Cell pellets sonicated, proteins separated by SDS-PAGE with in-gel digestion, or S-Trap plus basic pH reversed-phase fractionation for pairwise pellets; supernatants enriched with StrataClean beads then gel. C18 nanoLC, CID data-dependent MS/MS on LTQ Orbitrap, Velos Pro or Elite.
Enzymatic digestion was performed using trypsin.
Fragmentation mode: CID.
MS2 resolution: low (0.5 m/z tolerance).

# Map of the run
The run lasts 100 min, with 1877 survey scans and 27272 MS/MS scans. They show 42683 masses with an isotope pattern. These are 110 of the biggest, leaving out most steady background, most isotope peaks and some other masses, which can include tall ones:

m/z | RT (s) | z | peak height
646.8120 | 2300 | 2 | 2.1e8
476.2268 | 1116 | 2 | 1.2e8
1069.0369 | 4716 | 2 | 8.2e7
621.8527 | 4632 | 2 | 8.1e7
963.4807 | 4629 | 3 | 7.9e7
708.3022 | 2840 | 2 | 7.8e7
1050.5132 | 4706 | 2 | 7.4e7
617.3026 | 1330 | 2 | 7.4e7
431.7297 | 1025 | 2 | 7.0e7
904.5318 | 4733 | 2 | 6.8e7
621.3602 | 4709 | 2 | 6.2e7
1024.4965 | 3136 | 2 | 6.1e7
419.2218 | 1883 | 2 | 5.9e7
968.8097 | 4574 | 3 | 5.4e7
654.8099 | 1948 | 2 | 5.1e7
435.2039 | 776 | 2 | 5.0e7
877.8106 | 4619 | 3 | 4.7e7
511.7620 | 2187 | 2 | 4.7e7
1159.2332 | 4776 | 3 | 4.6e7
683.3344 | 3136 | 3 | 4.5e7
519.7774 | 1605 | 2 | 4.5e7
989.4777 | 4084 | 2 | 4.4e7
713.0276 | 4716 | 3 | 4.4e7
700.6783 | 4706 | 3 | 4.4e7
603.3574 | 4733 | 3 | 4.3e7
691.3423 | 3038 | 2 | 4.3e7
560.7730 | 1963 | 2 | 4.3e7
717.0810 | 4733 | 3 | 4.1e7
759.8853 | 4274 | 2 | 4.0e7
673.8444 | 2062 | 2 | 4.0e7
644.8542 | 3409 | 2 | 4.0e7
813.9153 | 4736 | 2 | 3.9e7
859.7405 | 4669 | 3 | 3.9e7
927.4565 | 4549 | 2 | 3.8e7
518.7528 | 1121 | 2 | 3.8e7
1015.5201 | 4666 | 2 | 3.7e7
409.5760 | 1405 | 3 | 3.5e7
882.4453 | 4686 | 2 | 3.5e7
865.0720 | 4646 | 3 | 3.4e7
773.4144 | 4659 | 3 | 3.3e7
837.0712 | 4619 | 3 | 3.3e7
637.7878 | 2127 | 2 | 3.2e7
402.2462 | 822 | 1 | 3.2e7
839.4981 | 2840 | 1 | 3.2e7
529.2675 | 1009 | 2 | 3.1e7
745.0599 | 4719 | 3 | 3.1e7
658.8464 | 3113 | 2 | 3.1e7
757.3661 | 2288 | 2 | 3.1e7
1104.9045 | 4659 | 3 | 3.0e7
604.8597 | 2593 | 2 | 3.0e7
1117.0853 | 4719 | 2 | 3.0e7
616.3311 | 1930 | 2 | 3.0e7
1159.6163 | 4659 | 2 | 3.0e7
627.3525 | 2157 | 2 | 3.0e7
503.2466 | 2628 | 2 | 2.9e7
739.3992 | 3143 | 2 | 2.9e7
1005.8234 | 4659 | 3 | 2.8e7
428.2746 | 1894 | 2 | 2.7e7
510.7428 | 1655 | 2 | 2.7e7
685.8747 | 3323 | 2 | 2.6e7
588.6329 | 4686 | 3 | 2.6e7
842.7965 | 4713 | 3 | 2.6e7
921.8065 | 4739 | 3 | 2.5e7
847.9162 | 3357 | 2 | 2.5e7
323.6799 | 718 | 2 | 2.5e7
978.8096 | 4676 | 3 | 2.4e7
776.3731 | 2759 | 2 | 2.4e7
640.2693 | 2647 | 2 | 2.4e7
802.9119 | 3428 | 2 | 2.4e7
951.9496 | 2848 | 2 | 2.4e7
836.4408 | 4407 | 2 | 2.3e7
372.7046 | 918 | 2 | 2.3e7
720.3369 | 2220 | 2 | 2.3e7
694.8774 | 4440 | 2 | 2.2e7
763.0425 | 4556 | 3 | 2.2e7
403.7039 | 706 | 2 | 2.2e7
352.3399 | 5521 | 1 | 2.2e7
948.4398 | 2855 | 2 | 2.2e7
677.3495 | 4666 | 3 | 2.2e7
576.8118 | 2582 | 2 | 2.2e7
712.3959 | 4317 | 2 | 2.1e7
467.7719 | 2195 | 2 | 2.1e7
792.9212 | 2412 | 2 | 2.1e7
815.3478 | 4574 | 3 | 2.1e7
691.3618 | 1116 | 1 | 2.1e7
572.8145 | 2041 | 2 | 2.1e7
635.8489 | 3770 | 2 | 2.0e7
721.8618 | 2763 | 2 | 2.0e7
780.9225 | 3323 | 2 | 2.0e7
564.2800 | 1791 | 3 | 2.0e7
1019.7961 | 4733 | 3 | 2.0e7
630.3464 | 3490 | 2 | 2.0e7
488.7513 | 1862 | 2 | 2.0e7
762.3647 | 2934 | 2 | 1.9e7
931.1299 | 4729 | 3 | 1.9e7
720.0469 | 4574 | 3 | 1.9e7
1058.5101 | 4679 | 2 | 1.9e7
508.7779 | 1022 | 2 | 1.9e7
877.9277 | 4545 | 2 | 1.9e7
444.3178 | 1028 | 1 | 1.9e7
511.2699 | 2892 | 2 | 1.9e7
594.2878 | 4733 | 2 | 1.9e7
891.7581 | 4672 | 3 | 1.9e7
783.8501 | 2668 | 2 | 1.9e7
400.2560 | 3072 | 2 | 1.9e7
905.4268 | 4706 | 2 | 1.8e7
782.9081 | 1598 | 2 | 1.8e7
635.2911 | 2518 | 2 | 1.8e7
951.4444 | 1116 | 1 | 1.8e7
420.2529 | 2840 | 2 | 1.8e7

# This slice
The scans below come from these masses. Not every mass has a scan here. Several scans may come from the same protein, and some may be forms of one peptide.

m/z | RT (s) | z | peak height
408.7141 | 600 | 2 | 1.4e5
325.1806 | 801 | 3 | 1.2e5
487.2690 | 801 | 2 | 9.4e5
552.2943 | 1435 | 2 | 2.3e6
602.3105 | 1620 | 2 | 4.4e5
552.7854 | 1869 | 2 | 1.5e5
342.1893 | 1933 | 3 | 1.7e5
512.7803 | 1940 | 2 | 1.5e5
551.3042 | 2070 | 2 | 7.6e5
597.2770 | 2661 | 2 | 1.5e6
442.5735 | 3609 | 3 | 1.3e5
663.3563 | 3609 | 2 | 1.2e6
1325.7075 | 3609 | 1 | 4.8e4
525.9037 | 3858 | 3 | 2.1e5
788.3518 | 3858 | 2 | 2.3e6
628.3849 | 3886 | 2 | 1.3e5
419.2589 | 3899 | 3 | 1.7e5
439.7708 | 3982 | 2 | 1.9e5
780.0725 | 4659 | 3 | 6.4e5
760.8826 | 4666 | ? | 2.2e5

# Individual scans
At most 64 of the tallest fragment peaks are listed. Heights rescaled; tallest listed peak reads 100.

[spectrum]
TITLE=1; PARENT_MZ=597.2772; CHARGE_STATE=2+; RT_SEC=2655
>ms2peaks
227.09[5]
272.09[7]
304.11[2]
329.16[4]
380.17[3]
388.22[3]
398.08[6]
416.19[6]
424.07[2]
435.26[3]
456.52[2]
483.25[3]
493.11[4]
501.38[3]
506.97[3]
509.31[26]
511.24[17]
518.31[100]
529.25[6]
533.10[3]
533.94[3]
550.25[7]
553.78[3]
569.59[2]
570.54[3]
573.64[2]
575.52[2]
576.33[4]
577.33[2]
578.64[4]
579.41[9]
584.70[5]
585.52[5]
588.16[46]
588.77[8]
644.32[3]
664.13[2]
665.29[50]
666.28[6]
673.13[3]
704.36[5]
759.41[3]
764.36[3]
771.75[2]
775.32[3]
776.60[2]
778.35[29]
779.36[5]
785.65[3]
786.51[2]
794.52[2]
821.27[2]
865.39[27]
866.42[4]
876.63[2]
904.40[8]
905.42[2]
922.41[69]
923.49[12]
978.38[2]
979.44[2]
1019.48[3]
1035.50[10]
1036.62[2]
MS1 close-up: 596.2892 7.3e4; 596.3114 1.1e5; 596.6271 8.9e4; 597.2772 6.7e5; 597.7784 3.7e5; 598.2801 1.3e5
Possible sequences:
* SALGSIDDMER [near certain]
From: Helicase HerA-like C-terminal domain-containing protein (SAMN02745229_01983, A0A1M5Z3N8, Butyrivibrio fibrisolvens)
Fragment annotation: y9(2+) 518.31, y8 922.41, y5 665.29, prec-H2O(2+) 588.16, y6 778.35, y7 865.39, y9-H2O(2+) 509.31, b6-H2O 511.24, y8 M+1 923.49, y9 1035.50, y8-H2O 904.40, b3 272.09, y4 550.25, b6 529.25, b5 416.19, y5 M+1 666.28, y6 M+1 779.36, y7 M+1 866.42, b4 329.16, y3 435.26, b7 644.32, a5 388.22, b8 759.41, b10 1019.48, y10(2+) 553.78, y2 304.11, y9 M+1 1036.62

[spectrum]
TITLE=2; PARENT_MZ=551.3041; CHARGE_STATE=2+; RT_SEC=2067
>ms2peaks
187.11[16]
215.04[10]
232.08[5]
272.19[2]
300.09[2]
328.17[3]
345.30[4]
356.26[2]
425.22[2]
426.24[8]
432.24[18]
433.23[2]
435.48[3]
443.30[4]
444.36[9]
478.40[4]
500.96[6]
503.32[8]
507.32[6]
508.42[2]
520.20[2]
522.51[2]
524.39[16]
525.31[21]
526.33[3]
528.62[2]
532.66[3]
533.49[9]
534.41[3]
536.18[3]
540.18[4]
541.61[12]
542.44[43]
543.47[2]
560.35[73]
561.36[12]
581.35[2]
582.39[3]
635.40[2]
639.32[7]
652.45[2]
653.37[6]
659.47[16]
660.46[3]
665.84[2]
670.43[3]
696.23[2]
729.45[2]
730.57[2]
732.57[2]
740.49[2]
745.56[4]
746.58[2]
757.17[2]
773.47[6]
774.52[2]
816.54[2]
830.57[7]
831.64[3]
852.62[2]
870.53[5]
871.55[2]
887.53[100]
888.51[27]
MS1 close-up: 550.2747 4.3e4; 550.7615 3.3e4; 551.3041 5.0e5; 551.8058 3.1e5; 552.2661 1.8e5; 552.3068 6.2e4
Possible sequences:
* TLGGNVGASLGR [near certain]
From: Helicase HerA-like C-terminal domain-containing protein (SAMN02745229_01983, A0A1M5Z3N8, Butyrivibrio fibrisolvens)
Fragment annotation: y10 887.53, y6 560.35, prec-H2O(2+) 542.44, y10 M+1 888.51, b6-NH3 525.31, y4 432.24, b6-H2O 524.39, a2 187.11, y7 659.47, y6 M+1 561.36, b2 215.04, y10(2+) 444.36, b5-NH3 426.24, y5 503.32, y9 830.57, y8 773.47, b8-NH3 653.37, y11(2+) 500.96, y2 232.08, b5 443.30, y3 345.30, b8 670.43, y3-NH3 328.17, b7-NH3 582.39, y7 M+1 660.46, b6-NH3 M+1 526.33, y9 M+1 831.64, b5-H2O 425.22, b8-H2O 652.45, y4 M+1 433.23, b9-NH3 740.49, y8 M+1 774.52, b7-H2O 581.35

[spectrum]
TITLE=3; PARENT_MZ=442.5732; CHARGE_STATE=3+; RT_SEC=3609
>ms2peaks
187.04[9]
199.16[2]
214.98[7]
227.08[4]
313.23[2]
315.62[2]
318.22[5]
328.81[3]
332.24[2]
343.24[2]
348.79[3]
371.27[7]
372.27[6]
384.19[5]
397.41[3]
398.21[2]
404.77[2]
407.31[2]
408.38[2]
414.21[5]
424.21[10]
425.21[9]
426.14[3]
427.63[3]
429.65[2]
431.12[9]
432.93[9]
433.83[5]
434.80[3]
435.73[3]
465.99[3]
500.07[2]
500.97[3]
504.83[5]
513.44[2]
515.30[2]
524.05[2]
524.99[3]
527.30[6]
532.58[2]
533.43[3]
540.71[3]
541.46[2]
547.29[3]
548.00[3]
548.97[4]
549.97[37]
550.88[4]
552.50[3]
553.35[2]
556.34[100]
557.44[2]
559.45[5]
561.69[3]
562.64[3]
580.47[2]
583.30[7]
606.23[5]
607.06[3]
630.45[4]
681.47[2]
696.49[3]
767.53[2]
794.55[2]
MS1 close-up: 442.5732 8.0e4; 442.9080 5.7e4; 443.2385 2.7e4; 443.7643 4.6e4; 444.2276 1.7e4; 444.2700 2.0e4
Possible sequences:
* DVPDGVLAQLGNK [near certain]
From: Helicase HerA-like C-terminal domain-containing protein (SAMN02745229_01983, A0A1M5Z3N8, Butyrivibrio fibrisolvens)
Fragment annotation: y11(2+) 556.34, a2 187.04, y4 431.12, b2 214.98, b6 583.30, y3 318.22, y5 559.45, y6 630.45, b7 696.49

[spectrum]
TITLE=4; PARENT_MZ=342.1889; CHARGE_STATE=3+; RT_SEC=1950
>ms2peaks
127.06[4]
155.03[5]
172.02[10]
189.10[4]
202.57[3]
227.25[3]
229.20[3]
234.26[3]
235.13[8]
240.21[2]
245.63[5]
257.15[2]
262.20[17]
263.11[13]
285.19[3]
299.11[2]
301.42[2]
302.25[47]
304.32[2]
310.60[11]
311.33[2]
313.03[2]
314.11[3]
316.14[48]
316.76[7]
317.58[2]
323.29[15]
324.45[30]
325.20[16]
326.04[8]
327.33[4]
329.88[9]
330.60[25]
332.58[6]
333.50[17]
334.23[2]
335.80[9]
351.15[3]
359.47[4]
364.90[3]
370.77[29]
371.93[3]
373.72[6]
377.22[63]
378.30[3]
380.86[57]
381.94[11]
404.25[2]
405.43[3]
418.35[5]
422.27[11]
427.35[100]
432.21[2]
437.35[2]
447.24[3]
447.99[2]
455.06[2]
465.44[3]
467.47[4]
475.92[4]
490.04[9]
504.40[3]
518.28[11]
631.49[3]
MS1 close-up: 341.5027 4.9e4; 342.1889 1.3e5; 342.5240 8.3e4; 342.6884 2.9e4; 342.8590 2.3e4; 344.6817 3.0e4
Possible sequences:
* GNIHILDSR [near certain]
From: Helicase HerA-like C-terminal domain-containing protein (SAMN02745229_01983, A0A1M5Z3N8, Butyrivibrio fibrisolvens)
Fragment annotation: y7(2+) 427.35, y3 377.22, y5(2+) 302.25, b6(2+) 324.45, y6(2+) 370.77, y2 262.20, y8(3+) 323.29, b5-NH3 518.28, b4 422.27, b2 172.02, y4(2+) 245.63, b2-NH3 155.03, y3 M+1 378.30, b3 285.19, a3 257.15

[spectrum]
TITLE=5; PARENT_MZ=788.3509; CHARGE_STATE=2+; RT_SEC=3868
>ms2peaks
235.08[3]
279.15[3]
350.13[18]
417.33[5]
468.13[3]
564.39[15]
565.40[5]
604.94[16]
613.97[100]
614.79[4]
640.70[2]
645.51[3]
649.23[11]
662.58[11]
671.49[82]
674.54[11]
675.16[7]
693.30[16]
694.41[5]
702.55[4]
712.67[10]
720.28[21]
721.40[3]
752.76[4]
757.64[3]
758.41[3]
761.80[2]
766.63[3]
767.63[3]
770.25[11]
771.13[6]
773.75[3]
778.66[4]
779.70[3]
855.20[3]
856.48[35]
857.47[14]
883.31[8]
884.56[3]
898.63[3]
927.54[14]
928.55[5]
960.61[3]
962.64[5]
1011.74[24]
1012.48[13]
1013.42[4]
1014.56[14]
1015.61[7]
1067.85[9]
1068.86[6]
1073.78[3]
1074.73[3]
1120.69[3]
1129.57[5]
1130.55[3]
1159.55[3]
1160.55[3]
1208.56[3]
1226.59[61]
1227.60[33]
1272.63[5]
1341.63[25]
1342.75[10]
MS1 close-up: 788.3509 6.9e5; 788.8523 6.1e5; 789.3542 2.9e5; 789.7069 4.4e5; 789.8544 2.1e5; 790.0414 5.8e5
Possible sequences:
* AYDPDSAYEFLER [near certain]
From: Helicase HerA-like C-terminal domain-containing protein (SAMN02745229_01983, A0A1M5Z3N8, Butyrivibrio fibrisolvens)
Fragment annotation: y10(2+) 613.97, y11(2+) 671.49, y10 1226.59, y6 856.48, y10 M+1 1227.60, y11 1341.63, b7 720.28, b3 350.13, y10-H2O(2+) 604.94, y5 693.30, y4 564.39, y6 M+1 857.47, y7 927.54, y8 1014.56, b9 1012.48, b6 649.23, y11 M+1 1342.75, b8 883.31, y8 M+1 1015.61, b11 1272.63, y3 417.33, y5 M+1 694.41, y9 1129.57, y7 M+1 928.55, b9 M+1 1013.42, y10-H2O 1208.56, b7 M+1 721.40, y9 M+1 1130.55, b2 235.08, b10 1159.55, b10 M+1 1160.55

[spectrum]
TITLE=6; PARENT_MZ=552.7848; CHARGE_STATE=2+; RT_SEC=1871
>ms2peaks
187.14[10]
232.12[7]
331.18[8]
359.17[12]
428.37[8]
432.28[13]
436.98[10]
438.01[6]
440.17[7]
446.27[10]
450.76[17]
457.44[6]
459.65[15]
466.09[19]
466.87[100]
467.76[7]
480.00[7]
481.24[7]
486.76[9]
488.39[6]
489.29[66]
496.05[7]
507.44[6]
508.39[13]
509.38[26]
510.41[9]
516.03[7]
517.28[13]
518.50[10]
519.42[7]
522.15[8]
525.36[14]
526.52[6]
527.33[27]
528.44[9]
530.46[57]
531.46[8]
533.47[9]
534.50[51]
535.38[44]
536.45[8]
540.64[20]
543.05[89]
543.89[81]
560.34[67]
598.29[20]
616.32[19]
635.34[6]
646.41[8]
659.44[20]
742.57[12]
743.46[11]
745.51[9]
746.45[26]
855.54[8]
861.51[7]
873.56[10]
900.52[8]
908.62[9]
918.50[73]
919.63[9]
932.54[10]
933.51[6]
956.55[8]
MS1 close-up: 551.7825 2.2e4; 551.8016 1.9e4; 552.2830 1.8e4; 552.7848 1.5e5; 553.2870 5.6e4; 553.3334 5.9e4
Possible sequences:
* SVGN[+0.9840]SVAGTVGR [near certain]
From: Helicase HerA-like C-terminal domain-containing protein (SAMN02745229_01983, A0A1M5Z3N8, Butyrivibrio fibrisolvens)
Fragment annotation: y10 918.50, y6 560.34, y5 489.29, b6-H2O 527.33, y11(2+) 509.38, y8 746.45, b7-H2O 598.29, y7 659.44, b7 616.32, a6 517.28, y4 432.28, b4 359.17, b10 873.56, b5 446.27, b2 187.14, b6-H2O M+1 528.44, y10 M+1 919.63, y3 or a4 331.18, y10-H2O 900.52, b10-H2O 855.54, y2 232.12, y9 861.51

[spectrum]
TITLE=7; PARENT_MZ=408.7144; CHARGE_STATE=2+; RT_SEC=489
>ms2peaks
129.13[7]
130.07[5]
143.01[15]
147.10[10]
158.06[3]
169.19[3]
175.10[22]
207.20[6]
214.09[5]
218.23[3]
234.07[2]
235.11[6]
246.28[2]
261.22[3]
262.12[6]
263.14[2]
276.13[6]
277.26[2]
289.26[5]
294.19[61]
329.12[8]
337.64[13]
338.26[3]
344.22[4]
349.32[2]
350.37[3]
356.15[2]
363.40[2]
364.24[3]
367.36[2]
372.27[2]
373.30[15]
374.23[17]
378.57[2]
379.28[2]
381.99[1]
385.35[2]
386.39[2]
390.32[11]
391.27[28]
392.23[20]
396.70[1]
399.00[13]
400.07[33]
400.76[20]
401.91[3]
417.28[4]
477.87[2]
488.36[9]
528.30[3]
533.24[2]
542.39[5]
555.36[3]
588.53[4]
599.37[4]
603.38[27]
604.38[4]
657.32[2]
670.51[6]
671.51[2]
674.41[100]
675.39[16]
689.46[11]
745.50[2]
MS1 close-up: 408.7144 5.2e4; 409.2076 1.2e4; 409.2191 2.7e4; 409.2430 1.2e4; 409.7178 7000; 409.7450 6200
Possible sequences:
* AAADAQAAK [near certain]
From: Helicase HerA-like C-terminal domain-containing protein (SAMN02745229_01983, A0A1M5Z3N8, Butyrivibrio fibrisolvens)
Fragment annotation: y7 674.41, prec-H2O(2+) 400.07, y6 603.38, y7 M+1 675.39, b2 143.01, y8(2+) 373.30, y7(2+) 337.64, y1 147.10, y5 488.36, b4 329.12, y1-H2O 129.13, y3 289.26, b3 214.09, y4 417.28, y6 M+1 604.38, b7 599.37, b6 528.30, y2 218.23, y8 745.50

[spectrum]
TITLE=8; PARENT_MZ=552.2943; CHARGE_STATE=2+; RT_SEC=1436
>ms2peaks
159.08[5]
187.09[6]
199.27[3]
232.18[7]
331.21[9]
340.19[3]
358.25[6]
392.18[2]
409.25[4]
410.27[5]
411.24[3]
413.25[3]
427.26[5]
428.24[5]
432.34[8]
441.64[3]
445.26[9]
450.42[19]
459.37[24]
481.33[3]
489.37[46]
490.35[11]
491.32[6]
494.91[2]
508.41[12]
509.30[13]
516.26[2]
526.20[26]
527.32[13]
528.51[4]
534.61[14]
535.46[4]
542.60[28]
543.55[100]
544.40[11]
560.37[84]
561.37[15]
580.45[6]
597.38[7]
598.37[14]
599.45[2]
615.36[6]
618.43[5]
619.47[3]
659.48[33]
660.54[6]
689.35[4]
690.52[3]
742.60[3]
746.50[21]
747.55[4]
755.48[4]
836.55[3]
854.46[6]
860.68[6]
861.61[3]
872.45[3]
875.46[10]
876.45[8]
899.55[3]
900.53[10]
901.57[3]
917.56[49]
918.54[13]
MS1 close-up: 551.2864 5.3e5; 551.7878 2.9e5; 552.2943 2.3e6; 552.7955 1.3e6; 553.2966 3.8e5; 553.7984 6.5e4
Against scan 6, the neutral mass is about 0.98 Da lighter. Shared peaks include that scan's b2, y2, y4, y5, y6, y7 and y8.
Possible sequences:
* SVGNSVAGTVGR [near certain]
From: Helicase HerA-like C-terminal domain-containing protein (SAMN02745229_01983, A0A1M5Z3N8, Butyrivibrio fibrisolvens)
Fragment annotation: prec-H2O(2+) 543.55, y6 560.37, y10 917.56, y5 489.37, y7 659.48, y10(2+) 459.37, y8 746.50, y10-H2O(2+) 450.42, y6 M+1 561.37, b7-NH3 598.37, y10 M+1 918.54, y5 M+1 490.35, y10-NH3 900.53, y3 331.21, b5 445.26, y4 432.34, y2 232.18, b7-H2O 597.38, y9 860.68, b7 615.36, b4 358.25, y7 M+1 660.54, b2 187.09, b10-H2O 854.46, b5-H2O 427.26, y8 M+1 747.55, b9-H2O 755.48, b10 872.45, y10-H2O 899.55, b4-H2O 340.19, y9 M+1 861.61, b7-NH3 M+1 599.45

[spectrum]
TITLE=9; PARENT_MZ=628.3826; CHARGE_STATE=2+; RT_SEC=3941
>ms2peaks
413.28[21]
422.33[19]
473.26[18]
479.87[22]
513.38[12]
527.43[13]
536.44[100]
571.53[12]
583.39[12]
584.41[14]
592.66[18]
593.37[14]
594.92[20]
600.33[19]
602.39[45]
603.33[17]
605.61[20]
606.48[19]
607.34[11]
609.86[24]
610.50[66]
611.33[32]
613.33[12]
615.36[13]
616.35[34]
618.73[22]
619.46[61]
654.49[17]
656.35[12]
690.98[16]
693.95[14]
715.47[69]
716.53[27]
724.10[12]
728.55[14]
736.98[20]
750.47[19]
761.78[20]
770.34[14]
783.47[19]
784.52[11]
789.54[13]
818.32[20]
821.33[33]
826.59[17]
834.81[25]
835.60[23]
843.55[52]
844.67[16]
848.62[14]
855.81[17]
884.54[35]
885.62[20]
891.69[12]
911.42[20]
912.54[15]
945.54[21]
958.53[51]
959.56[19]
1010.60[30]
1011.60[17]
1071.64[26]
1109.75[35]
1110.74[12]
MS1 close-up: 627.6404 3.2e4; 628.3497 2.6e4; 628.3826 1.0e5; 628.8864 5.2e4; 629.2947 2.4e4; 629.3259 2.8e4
Possible sequences:
* ALLDKIEQVVK [near certain]
From: Helicase HerA-like C-terminal domain-containing protein (SAMN02745229_01983, A0A1M5Z3N8, Butyrivibrio fibrisolvens)
Fragment annotation: y9(2+) 536.44, y6 715.47, prec-H2O(2+) 619.46, y7 843.55, y8 958.53, y5 602.39, b10 1109.75, b9 1010.60, y6 M+1 716.53, y9 1071.64, y8(2+) 479.87, b4 413.28, y7(2+) 422.33, b7 783.47, y8 M+1 959.56, y4 473.26, b6 654.49, b9 M+1 1011.60, y5 M+1 603.33, y7 M+1 844.67, b10 M+1 1110.74, b7 M+1 784.52

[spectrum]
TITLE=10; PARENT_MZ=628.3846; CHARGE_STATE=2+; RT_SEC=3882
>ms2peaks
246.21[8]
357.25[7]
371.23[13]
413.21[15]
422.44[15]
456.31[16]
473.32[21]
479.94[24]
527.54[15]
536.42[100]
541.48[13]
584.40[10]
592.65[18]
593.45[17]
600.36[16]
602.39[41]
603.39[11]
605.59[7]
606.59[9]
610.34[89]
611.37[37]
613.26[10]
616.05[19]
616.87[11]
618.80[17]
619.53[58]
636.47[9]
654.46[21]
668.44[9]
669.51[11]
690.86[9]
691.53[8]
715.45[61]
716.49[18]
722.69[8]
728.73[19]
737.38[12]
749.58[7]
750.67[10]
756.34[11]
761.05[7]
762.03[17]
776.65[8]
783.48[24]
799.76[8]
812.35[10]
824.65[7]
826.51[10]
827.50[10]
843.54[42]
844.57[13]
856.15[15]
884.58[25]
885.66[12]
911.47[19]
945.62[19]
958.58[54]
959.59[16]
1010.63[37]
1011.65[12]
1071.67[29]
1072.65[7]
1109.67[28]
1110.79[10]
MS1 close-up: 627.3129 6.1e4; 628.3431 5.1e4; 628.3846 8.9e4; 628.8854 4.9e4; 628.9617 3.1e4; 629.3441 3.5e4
Same precursor as scan 9. The peaks in common include scan 9's y5, y6, y7, y7(2+), y8, y8(2+), y9 and y9(2+).
Possible sequences:
* ALLDKIEQVVK [near certain]
From: Helicase HerA-like C-terminal domain-containing protein (SAMN02745229_01983, A0A1M5Z3N8, Butyrivibrio fibrisolvens)
Fragment annotation: y9(2+) 536.42, y6 715.45, prec-H2O(2+) 619.53, y8 958.58, y7 843.54, y5 602.39, b9 1010.63, y9 1071.67, b10 1109.67, y8(2+) 479.94, b7 783.48, y4 473.32, b6 654.46, b8 911.47, y6 M+1 716.49, y8 M+1 959.59, y4-NH3 or b8(2+) 456.31, y7(2+) 422.44, b4 413.21, b5 541.48, y7 M+1 844.57, b9 M+1 1011.65, y5 M+1 603.39, b10 M+1 1110.79, y7-NH3 826.51, b6-H2O 636.47, y2 246.21, y9 M+1 1072.65

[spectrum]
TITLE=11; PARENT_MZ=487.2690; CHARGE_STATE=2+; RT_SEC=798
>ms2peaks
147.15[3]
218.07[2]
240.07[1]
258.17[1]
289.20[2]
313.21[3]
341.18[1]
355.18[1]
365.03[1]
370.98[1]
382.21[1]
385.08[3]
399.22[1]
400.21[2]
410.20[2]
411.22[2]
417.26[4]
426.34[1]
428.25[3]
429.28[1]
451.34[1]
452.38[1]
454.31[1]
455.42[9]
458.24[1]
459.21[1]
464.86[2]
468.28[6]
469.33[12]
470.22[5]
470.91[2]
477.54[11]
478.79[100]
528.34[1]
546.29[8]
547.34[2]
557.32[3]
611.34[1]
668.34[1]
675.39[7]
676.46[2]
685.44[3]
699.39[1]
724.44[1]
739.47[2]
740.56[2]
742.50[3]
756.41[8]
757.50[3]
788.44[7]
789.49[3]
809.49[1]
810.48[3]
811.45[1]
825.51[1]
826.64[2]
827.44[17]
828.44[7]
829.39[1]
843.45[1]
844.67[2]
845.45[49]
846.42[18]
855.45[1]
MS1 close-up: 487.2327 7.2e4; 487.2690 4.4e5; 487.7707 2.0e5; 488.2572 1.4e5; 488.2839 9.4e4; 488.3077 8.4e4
Possible sequences:
* KGLEEQAAK [near certain]
From: Helicase HerA-like C-terminal domain-containing protein (SAMN02745229_01983, A0A1M5Z3N8, Butyrivibrio fibrisolvens)
Fragment annotation: y8 845.45, y8 M+1 846.42, b8 827.44, b7 756.41, y5 546.29, y6 675.39, y7 788.44, y4 417.26, b4 428.25, b5 557.32, y1 147.15, b8-NH3 810.48, y7 M+1 789.49, b7 M+1 757.50, b6 685.44, y2 218.07, y6 M+1 676.46, y5 M+1 547.34, b4 M+1 429.28, b8-NH3 M+1 811.45

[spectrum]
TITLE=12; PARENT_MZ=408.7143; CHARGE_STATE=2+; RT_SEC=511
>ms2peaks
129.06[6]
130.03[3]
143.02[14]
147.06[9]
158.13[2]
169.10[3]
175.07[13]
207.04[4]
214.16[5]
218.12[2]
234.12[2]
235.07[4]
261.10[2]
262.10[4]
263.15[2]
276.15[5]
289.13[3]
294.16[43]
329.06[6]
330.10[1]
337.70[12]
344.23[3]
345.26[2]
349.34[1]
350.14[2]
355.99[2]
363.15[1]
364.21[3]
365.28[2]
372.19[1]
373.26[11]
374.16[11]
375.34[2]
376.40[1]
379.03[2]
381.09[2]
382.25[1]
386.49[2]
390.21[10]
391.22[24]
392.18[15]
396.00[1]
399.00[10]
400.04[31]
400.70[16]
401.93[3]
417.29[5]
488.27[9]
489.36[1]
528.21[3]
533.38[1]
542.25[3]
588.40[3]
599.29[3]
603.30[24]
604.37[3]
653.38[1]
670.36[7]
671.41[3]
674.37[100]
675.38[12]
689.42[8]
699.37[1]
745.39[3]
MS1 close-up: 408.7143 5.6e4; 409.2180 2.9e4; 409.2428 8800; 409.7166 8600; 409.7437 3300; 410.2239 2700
The same precursor as scan 7 and at about the same time. Recurring here: that scan's y3, y4, y5, y6, y7, y7(2+), y8 and y8(2+).
Possible sequences:
* AAADAQAAK [near certain]
From: Helicase HerA-like C-terminal domain-containing protein (SAMN02745229_01983, A0A1M5Z3N8, Butyrivibrio fibrisolvens)
Fragment annotation: y7 674.37, y6 603.30, b2 143.02, y7 M+1 675.38, y7(2+) 337.70, y8(2+) 373.26, y5 488.27, y1 147.06, b8 670.36, b4 329.06, y1-H2O 129.06, b3 214.16, y4 417.29, y6 M+1 604.37, b7 599.29, y8 745.39, b8 M+1 671.41, y3 289.13, b6 528.21, y2 218.12, y5 M+1 489.36

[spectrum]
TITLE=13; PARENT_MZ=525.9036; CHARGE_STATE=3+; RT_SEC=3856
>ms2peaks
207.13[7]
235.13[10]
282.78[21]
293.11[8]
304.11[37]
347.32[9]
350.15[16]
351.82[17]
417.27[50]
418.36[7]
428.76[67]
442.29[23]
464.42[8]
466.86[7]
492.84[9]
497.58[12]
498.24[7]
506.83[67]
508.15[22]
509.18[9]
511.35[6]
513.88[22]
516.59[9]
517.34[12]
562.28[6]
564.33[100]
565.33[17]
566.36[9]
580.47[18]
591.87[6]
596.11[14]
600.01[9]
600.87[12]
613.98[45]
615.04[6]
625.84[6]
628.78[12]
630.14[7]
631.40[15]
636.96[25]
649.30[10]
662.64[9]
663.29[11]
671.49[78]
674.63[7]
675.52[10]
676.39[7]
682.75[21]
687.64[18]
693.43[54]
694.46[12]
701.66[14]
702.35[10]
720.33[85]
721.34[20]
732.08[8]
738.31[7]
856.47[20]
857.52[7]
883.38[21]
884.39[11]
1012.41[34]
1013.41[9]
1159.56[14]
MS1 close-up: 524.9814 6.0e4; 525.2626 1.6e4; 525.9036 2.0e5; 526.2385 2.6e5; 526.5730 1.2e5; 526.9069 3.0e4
Same neutral mass as scan 5, at another charge and at about the same time. Recurring here: that scan's b9, b10, y3, y4, y5, y6, y10(2+) and y11(2+).
Possible sequences:
* AYDPDSAYEFLER [near certain]
From: Helicase HerA-like C-terminal domain-containing protein (SAMN02745229_01983, A0A1M5Z3N8, Butyrivibrio fibrisolvens)
Fragment annotation: y4 564.33, b7 720.33, y11(2+) 671.49, b9(2+) 506.83, y6(2+) 428.76, y5 693.43, y3 417.27, y10(2+) 613.98, y2 304.11, b9 1012.41, b11(2+) 636.96, b8(2+) 442.29, y8(2+) 508.15, y4(2+) 282.78, b8 883.38, y6 856.47, b7 M+1 721.34, b10(2+) 580.47, b7-H2O(2+) 351.82, b3 350.15, b12(2+) 701.66, b10 1159.56, y5 M+1 694.46, b8 M+1 884.39, b6 649.30, b2 235.13, y5(2+) 347.32, b9 M+1 1013.41, y7(2+) 464.42, a2 207.13, y3 M+1 418.36, y6 M+1 857.52, b5 562.28

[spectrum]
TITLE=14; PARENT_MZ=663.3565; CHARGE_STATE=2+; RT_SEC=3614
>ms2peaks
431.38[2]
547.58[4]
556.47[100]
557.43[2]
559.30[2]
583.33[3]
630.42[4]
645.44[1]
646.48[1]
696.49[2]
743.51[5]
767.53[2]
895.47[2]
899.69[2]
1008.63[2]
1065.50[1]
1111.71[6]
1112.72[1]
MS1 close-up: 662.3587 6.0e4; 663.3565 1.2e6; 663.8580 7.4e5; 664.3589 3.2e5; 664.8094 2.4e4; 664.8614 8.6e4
The same neutral mass as scan 3, at another charge and at about the same time. Shared peaks include that scan's b6, b7, y4, y5, y6 and y11(2+).
Possible sequences:
* DVPDGVLAQLGNK [near certain]
From: Helicase HerA-like C-terminal domain-containing protein (SAMN02745229_01983, A0A1M5Z3N8, Butyrivibrio fibrisolvens)
Fragment annotation: y11(2+) 556.47, y11 1111.71, y7 743.51, y6 630.42, y11-H2O(2+) 547.58, b6 583.33, y5 559.30, b8 767.53, y4 431.38, b10 1008.63, b7 696.49, y11 M+1 1112.72

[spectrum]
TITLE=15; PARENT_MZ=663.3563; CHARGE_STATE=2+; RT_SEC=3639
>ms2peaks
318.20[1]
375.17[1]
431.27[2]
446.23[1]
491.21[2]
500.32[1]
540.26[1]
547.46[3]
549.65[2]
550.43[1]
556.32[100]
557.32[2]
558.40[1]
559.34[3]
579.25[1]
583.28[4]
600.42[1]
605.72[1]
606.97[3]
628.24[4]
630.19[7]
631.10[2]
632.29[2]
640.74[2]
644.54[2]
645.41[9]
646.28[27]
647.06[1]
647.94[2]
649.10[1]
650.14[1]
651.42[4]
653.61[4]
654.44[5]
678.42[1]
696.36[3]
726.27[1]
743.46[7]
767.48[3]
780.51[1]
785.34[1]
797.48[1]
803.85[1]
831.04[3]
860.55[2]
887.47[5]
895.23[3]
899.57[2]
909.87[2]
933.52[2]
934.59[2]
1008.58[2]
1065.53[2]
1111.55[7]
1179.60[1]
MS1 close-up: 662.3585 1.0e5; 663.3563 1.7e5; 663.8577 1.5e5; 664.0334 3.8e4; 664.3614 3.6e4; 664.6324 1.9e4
The same neutral mass as scan 3, in a different charge state. Recurring here: that scan's b6, b7, y4, y5 and y11(2+).
Possible sequences:
* DVPDGVLAQLGNK [near certain]
From: Helicase HerA-like C-terminal domain-containing protein (SAMN02745229_01983, A0A1M5Z3N8, Butyrivibrio fibrisolvens)
Fragment annotation: y11(2+) 556.32, y11 1111.55, y7 743.46, prec-H2O(2+) 654.44, b6 583.28, y11-H2O(2+) 547.46, b7 696.36, y5 559.34, b8 767.48, b11 1065.53, y4 431.27

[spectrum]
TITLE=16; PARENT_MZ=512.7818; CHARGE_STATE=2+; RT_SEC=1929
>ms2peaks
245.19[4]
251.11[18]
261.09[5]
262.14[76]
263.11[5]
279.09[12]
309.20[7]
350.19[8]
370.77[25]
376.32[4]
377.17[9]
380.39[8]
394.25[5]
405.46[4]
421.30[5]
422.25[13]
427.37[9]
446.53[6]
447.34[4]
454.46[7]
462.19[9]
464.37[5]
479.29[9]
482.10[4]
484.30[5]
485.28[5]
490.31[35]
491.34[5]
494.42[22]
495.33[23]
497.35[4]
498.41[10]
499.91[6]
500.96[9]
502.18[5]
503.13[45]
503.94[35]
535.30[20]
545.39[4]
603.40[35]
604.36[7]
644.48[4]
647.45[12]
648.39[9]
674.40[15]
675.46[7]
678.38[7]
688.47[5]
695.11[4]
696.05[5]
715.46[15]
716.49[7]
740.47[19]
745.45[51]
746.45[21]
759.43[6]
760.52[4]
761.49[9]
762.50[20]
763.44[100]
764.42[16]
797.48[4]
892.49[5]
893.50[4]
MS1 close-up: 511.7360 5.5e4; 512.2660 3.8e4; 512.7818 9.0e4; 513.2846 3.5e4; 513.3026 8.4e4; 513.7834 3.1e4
The same neutral mass as scan 4, at another charge and at about the same time. Shared peaks include that scan's b4, y2, y3, y6(2+) and y7(2+).
Possible sequences:
* GNIHILDSR [near certain]
From: Helicase HerA-like C-terminal domain-containing protein (SAMN02745229_01983, A0A1M5Z3N8, Butyrivibrio fibrisolvens)
Fragment annotation: b7 763.44, y2 262.14, b7-H2O 745.45, y4 490.31, y5 603.40, y6(2+) 370.77, b5 535.30, y6 740.47, b7 M+1 764.42, b4 422.25, y3 377.17, y7(2+) 427.37, y5 M+1 604.36, y8(2+) 484.30, a4 394.25, y4 M+1 491.34, y2-NH3 245.19

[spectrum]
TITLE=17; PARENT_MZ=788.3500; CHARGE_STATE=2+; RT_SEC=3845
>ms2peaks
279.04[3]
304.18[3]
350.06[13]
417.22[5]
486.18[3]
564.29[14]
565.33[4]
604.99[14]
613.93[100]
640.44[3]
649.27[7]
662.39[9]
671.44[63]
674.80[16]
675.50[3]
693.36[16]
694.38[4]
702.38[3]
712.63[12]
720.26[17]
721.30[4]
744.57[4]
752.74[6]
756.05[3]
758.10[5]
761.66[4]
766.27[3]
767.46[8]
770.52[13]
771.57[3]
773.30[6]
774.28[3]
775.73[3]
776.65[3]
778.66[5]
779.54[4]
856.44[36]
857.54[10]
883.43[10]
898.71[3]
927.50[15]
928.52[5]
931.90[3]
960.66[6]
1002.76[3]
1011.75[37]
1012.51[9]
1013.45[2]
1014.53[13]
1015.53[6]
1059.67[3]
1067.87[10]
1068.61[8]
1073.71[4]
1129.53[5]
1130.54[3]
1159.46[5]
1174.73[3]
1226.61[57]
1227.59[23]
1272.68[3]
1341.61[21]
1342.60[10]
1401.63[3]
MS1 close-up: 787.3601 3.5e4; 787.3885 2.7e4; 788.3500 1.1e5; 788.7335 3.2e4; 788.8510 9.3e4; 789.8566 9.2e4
Same precursor as scan 5 and at about the same time. The peaks in common include that scan's y6, y7, y8, y9, y10, y10(2+), y11 and y11(2+).
Possible sequences:
* AYDPDSAYEFLER [near certain]
From: Helicase HerA-like C-terminal domain-containing protein (SAMN02745229_01983, A0A1M5Z3N8, Butyrivibrio fibrisolvens)
Fragment annotation: y10(2+) 613.93, y11(2+) 671.44, y10 1226.61, y6 856.44, y10 M+1 1227.59, y11 1341.61, b7 720.26, y5 693.36, y7 927.50, y10-H2O(2+) 604.99, y4 564.29, b3 350.06, y8 1014.53, y11 M+1 1342.60, y6 M+1 857.54, b8 883.43, y11-H2O(2+) 662.39, b6 649.27, y8 M+1 1015.53, b10 1159.46, y7 M+1 928.52, y9 1129.53, y3 417.22, b7 M+1 721.30, y5 M+1 694.38, y2 304.18, b12 1401.63, b11 1272.68, b7-H2O 702.38, y9 M+1 1130.54

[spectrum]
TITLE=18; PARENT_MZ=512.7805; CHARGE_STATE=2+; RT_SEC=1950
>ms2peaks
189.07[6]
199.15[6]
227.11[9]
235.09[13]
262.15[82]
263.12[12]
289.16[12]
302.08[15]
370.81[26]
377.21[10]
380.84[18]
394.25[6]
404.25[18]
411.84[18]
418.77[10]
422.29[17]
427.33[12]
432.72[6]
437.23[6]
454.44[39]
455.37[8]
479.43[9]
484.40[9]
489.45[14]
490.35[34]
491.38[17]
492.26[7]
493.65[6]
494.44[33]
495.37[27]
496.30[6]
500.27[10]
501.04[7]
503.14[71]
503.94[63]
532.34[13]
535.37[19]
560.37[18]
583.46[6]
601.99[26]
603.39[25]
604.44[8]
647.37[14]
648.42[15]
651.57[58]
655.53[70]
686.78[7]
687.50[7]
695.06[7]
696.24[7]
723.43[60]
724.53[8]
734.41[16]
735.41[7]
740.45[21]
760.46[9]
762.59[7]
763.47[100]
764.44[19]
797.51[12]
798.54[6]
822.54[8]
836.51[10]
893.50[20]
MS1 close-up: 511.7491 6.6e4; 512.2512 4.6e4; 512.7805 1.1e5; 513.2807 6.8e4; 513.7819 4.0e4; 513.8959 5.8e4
Same neutral mass as scan 4, at another charge and at about the same time. Recurring here: scan 4's b4, y2, y3, y6(2+) and y7(2+).
Possible sequences:
* GNIHILDSR [near certain]
From: Helicase HerA-like C-terminal domain-containing protein (SAMN02745229_01983, A0A1M5Z3N8, Butyrivibrio fibrisolvens)
Fragment annotation: b7 763.47, y2 262.15, y6-NH3 723.43, y4 490.35, y6(2+) 370.81, y5 603.39, y6 740.45, b7 M+1 764.44, b5 535.37, b4-H2O 404.25, b4 422.29, b6 648.42, y7(2+) 427.33, y7-NH3 836.51, y3 377.21, y8(2+) 484.40, y6-NH3 M+1 724.53, a8 822.54, y5 M+1 604.44, a4 394.25

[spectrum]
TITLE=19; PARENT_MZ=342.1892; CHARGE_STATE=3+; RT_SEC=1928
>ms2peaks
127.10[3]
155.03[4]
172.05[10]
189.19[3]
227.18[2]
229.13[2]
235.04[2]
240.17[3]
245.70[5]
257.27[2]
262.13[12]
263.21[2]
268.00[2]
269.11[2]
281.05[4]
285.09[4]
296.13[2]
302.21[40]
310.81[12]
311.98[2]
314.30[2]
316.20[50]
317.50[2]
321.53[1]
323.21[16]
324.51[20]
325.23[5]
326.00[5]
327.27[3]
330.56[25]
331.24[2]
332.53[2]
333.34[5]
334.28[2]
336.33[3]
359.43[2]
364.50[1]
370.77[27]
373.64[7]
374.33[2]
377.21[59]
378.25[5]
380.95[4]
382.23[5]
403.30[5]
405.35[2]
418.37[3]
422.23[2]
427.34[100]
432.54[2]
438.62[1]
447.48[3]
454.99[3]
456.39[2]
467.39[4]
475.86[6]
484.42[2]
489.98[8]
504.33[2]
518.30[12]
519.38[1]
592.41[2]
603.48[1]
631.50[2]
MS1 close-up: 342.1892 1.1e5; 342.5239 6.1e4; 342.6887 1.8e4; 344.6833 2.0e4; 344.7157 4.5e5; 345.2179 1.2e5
The same neutral mass as scan 18, in a different charge state and at about the same time. Recurring here: scan 18's b4, y2, y3, y6(2+), y7(2+) and y8(2+).
Possible sequences:
* GNIHILDSR [near certain]
From: Helicase HerA-like C-terminal domain-containing protein (SAMN02745229_01983, A0A1M5Z3N8, Butyrivibrio fibrisolvens)
Fragment annotation: y7(2+) 427.34, y3 377.21, y5(2+) 302.21, y6(2+) 370.77, b6(2+) 324.51, y8(3+) 323.21, y2 262.13, b5-NH3 518.30, b2 172.05, b7(2+) 382.23, y3 M+1 378.25, y4(2+) 245.70, b3 285.09, b2-NH3 155.03, b4 422.23, y8(2+) 484.42, b5-NH3 M+1 519.38

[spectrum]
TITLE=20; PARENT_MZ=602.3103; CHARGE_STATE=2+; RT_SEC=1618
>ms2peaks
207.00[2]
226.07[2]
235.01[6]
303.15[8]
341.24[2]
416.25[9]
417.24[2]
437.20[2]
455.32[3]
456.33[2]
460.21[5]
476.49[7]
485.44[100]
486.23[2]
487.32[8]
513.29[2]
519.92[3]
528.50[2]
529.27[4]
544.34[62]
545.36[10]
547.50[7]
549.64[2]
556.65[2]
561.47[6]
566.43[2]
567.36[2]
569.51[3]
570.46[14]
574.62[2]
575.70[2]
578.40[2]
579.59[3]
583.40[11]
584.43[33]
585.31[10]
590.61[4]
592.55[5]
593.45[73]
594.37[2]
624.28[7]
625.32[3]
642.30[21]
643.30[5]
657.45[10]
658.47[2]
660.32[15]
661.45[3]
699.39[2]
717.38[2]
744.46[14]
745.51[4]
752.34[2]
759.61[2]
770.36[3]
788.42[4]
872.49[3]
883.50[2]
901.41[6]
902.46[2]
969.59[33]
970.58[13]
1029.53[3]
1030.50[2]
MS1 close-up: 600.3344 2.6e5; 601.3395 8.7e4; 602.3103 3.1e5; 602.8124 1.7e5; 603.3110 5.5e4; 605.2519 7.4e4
Possible sequences:
* M[+15.9949]SPQSIGAIQR [near certain]
From: Helicase HerA-like C-terminal domain-containing protein (SAMN02745229_01983, A0A1M5Z3N8, Butyrivibrio fibrisolvens)
Fragment annotation: y9(2+) 485.44, prec-H2O(2+) 593.45, y5 544.34, y9 969.59, b6-H2O 642.30, b6 660.32, y7 744.46, y9 M+1 970.58, y5 M+1 545.36, y6 657.45, y3 416.25, y4 487.32, y2 303.15, b9 901.41, b2 235.01, b4 460.21, y7 M+1 745.51, b5-H2O 529.27, b8 788.42, b6 M+1 661.45, b10 1029.53, y8 872.49, b8-H2O 770.36, b9-H2O 883.50, y3 M+1 417.24, y6 M+1 658.47, b9 M+1 902.46, b7 717.38, b10 M+1 1030.50

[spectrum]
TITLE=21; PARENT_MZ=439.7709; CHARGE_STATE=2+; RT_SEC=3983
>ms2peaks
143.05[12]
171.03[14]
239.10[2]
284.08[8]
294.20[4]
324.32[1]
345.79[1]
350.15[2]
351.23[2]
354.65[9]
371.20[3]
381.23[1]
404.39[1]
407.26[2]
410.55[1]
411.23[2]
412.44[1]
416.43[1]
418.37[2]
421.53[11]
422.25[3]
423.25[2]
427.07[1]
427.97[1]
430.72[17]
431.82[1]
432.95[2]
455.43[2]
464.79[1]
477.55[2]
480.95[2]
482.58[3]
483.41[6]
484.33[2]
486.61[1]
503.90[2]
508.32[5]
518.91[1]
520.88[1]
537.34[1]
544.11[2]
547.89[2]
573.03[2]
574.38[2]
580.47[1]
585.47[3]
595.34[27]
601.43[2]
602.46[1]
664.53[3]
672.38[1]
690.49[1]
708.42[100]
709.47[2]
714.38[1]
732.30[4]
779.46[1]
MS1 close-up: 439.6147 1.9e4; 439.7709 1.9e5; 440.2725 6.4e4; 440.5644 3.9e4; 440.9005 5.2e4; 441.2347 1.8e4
Possible sequences:
* GILSTLFK [near certain]
From: Helicase HerA-like C-terminal domain-containing protein (SAMN02745229_01983, A0A1M5Z3N8, Butyrivibrio fibrisolvens)
Fragment annotation: y6 708.42, y5 595.34, prec-H2O(2+) 430.72, b2 171.03, a2 143.05, y6(2+) 354.65, b3 284.08, y4 508.32, y2 294.20, b7 732.30, b4 371.20, b6 585.47, y7(2+) 411.23, y6 M+1 709.47

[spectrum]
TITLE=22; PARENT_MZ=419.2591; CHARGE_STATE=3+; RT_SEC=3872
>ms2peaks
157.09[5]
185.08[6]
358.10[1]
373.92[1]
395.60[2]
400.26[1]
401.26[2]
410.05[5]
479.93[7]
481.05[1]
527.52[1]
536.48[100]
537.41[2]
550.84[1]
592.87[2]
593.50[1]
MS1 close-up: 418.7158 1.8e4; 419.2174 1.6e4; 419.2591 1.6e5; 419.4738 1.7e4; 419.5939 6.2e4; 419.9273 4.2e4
Possible sequences:
* ALLDKIEQVVK [very likely]
From: Helicase HerA-like C-terminal domain-containing protein (SAMN02745229_01983, A0A1M5Z3N8, Butyrivibrio fibrisolvens)
Fragment annotation: y9(2+) 536.48, y8(2+) 479.93, b2 185.08, a2 157.09, y10(2+) 592.87

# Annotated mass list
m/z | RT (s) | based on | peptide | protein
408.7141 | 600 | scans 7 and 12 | AAADAQAAK | Helicase HerA-like C-terminal domain-containing protein (A0A1M5Z3N8)
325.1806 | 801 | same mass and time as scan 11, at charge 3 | KGLEEQAAK | Helicase HerA-like C-terminal domain-containing protein (A0A1M5Z3N8)
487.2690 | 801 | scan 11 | KGLEEQAAK | Helicase HerA-like C-terminal domain-containing protein (A0A1M5Z3N8)
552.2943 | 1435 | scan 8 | SVGNSVAGTVGR | Helicase HerA-like C-terminal domain-containing protein (A0A1M5Z3N8)
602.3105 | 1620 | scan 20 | M[+15.9949]SPQSIGAIQR | Helicase HerA-like C-terminal domain-containing protein (A0A1M5Z3N8)
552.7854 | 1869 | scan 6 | SVGN[+0.9840]SVAGTVGR | Helicase HerA-like C-terminal domain-containing protein (A0A1M5Z3N8)
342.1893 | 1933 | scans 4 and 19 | GNIHILDSR | Helicase HerA-like C-terminal domain-containing protein (A0A1M5Z3N8)
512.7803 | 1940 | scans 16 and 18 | GNIHILDSR | Helicase HerA-like C-terminal domain-containing protein (A0A1M5Z3N8)
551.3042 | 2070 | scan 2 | TLGGNVGASLGR | Helicase HerA-like C-terminal domain-containing protein (A0A1M5Z3N8)
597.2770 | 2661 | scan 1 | SALGSIDDMER | Helicase HerA-like C-terminal domain-containing protein (A0A1M5Z3N8)
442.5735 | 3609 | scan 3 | DVPDGVLAQLGNK | Helicase HerA-like C-terminal domain-containing protein (A0A1M5Z3N8)
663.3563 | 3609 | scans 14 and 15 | DVPDGVLAQLGNK | Helicase HerA-like C-terminal domain-containing protein (A0A1M5Z3N8)
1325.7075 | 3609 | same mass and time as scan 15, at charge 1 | DVPDGVLAQLGNK | Helicase HerA-like C-terminal domain-containing protein (A0A1M5Z3N8)
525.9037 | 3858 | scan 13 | AYDPDSAYEFLER | Helicase HerA-like C-terminal domain-containing protein (A0A1M5Z3N8)
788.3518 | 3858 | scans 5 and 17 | AYDPDSAYEFLER | Helicase HerA-like C-terminal domain-containing protein (A0A1M5Z3N8)
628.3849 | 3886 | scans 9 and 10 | ALLDKIEQVVK | Helicase HerA-like C-terminal domain-containing protein (A0A1M5Z3N8)
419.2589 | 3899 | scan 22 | ALLDKIEQVVK | Helicase HerA-like C-terminal domain-containing protein (A0A1M5Z3N8)
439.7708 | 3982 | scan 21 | GILSTLFK | Helicase HerA-like C-terminal domain-containing protein (A0A1M5Z3N8)
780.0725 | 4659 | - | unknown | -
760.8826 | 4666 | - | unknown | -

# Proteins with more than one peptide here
- Scans 1, 2, 3, 4, 5, 6, 7, 8, 9, 10, 11, 12, 13, 14, 15, 16, 17, 18, 19, 20, 21 and 22: 11 peptides of Helicase HerA-like C-terminal domain-containing protein (SAMN02745229_01983, A0A1M5Z3N8, Butyrivibrio fibrisolvens). These scans cover residues 177-187, 220-228, 280-290, 308-320, 387-397, 413-434, 437-445, 475-486 and 502-521 of its 522 residues.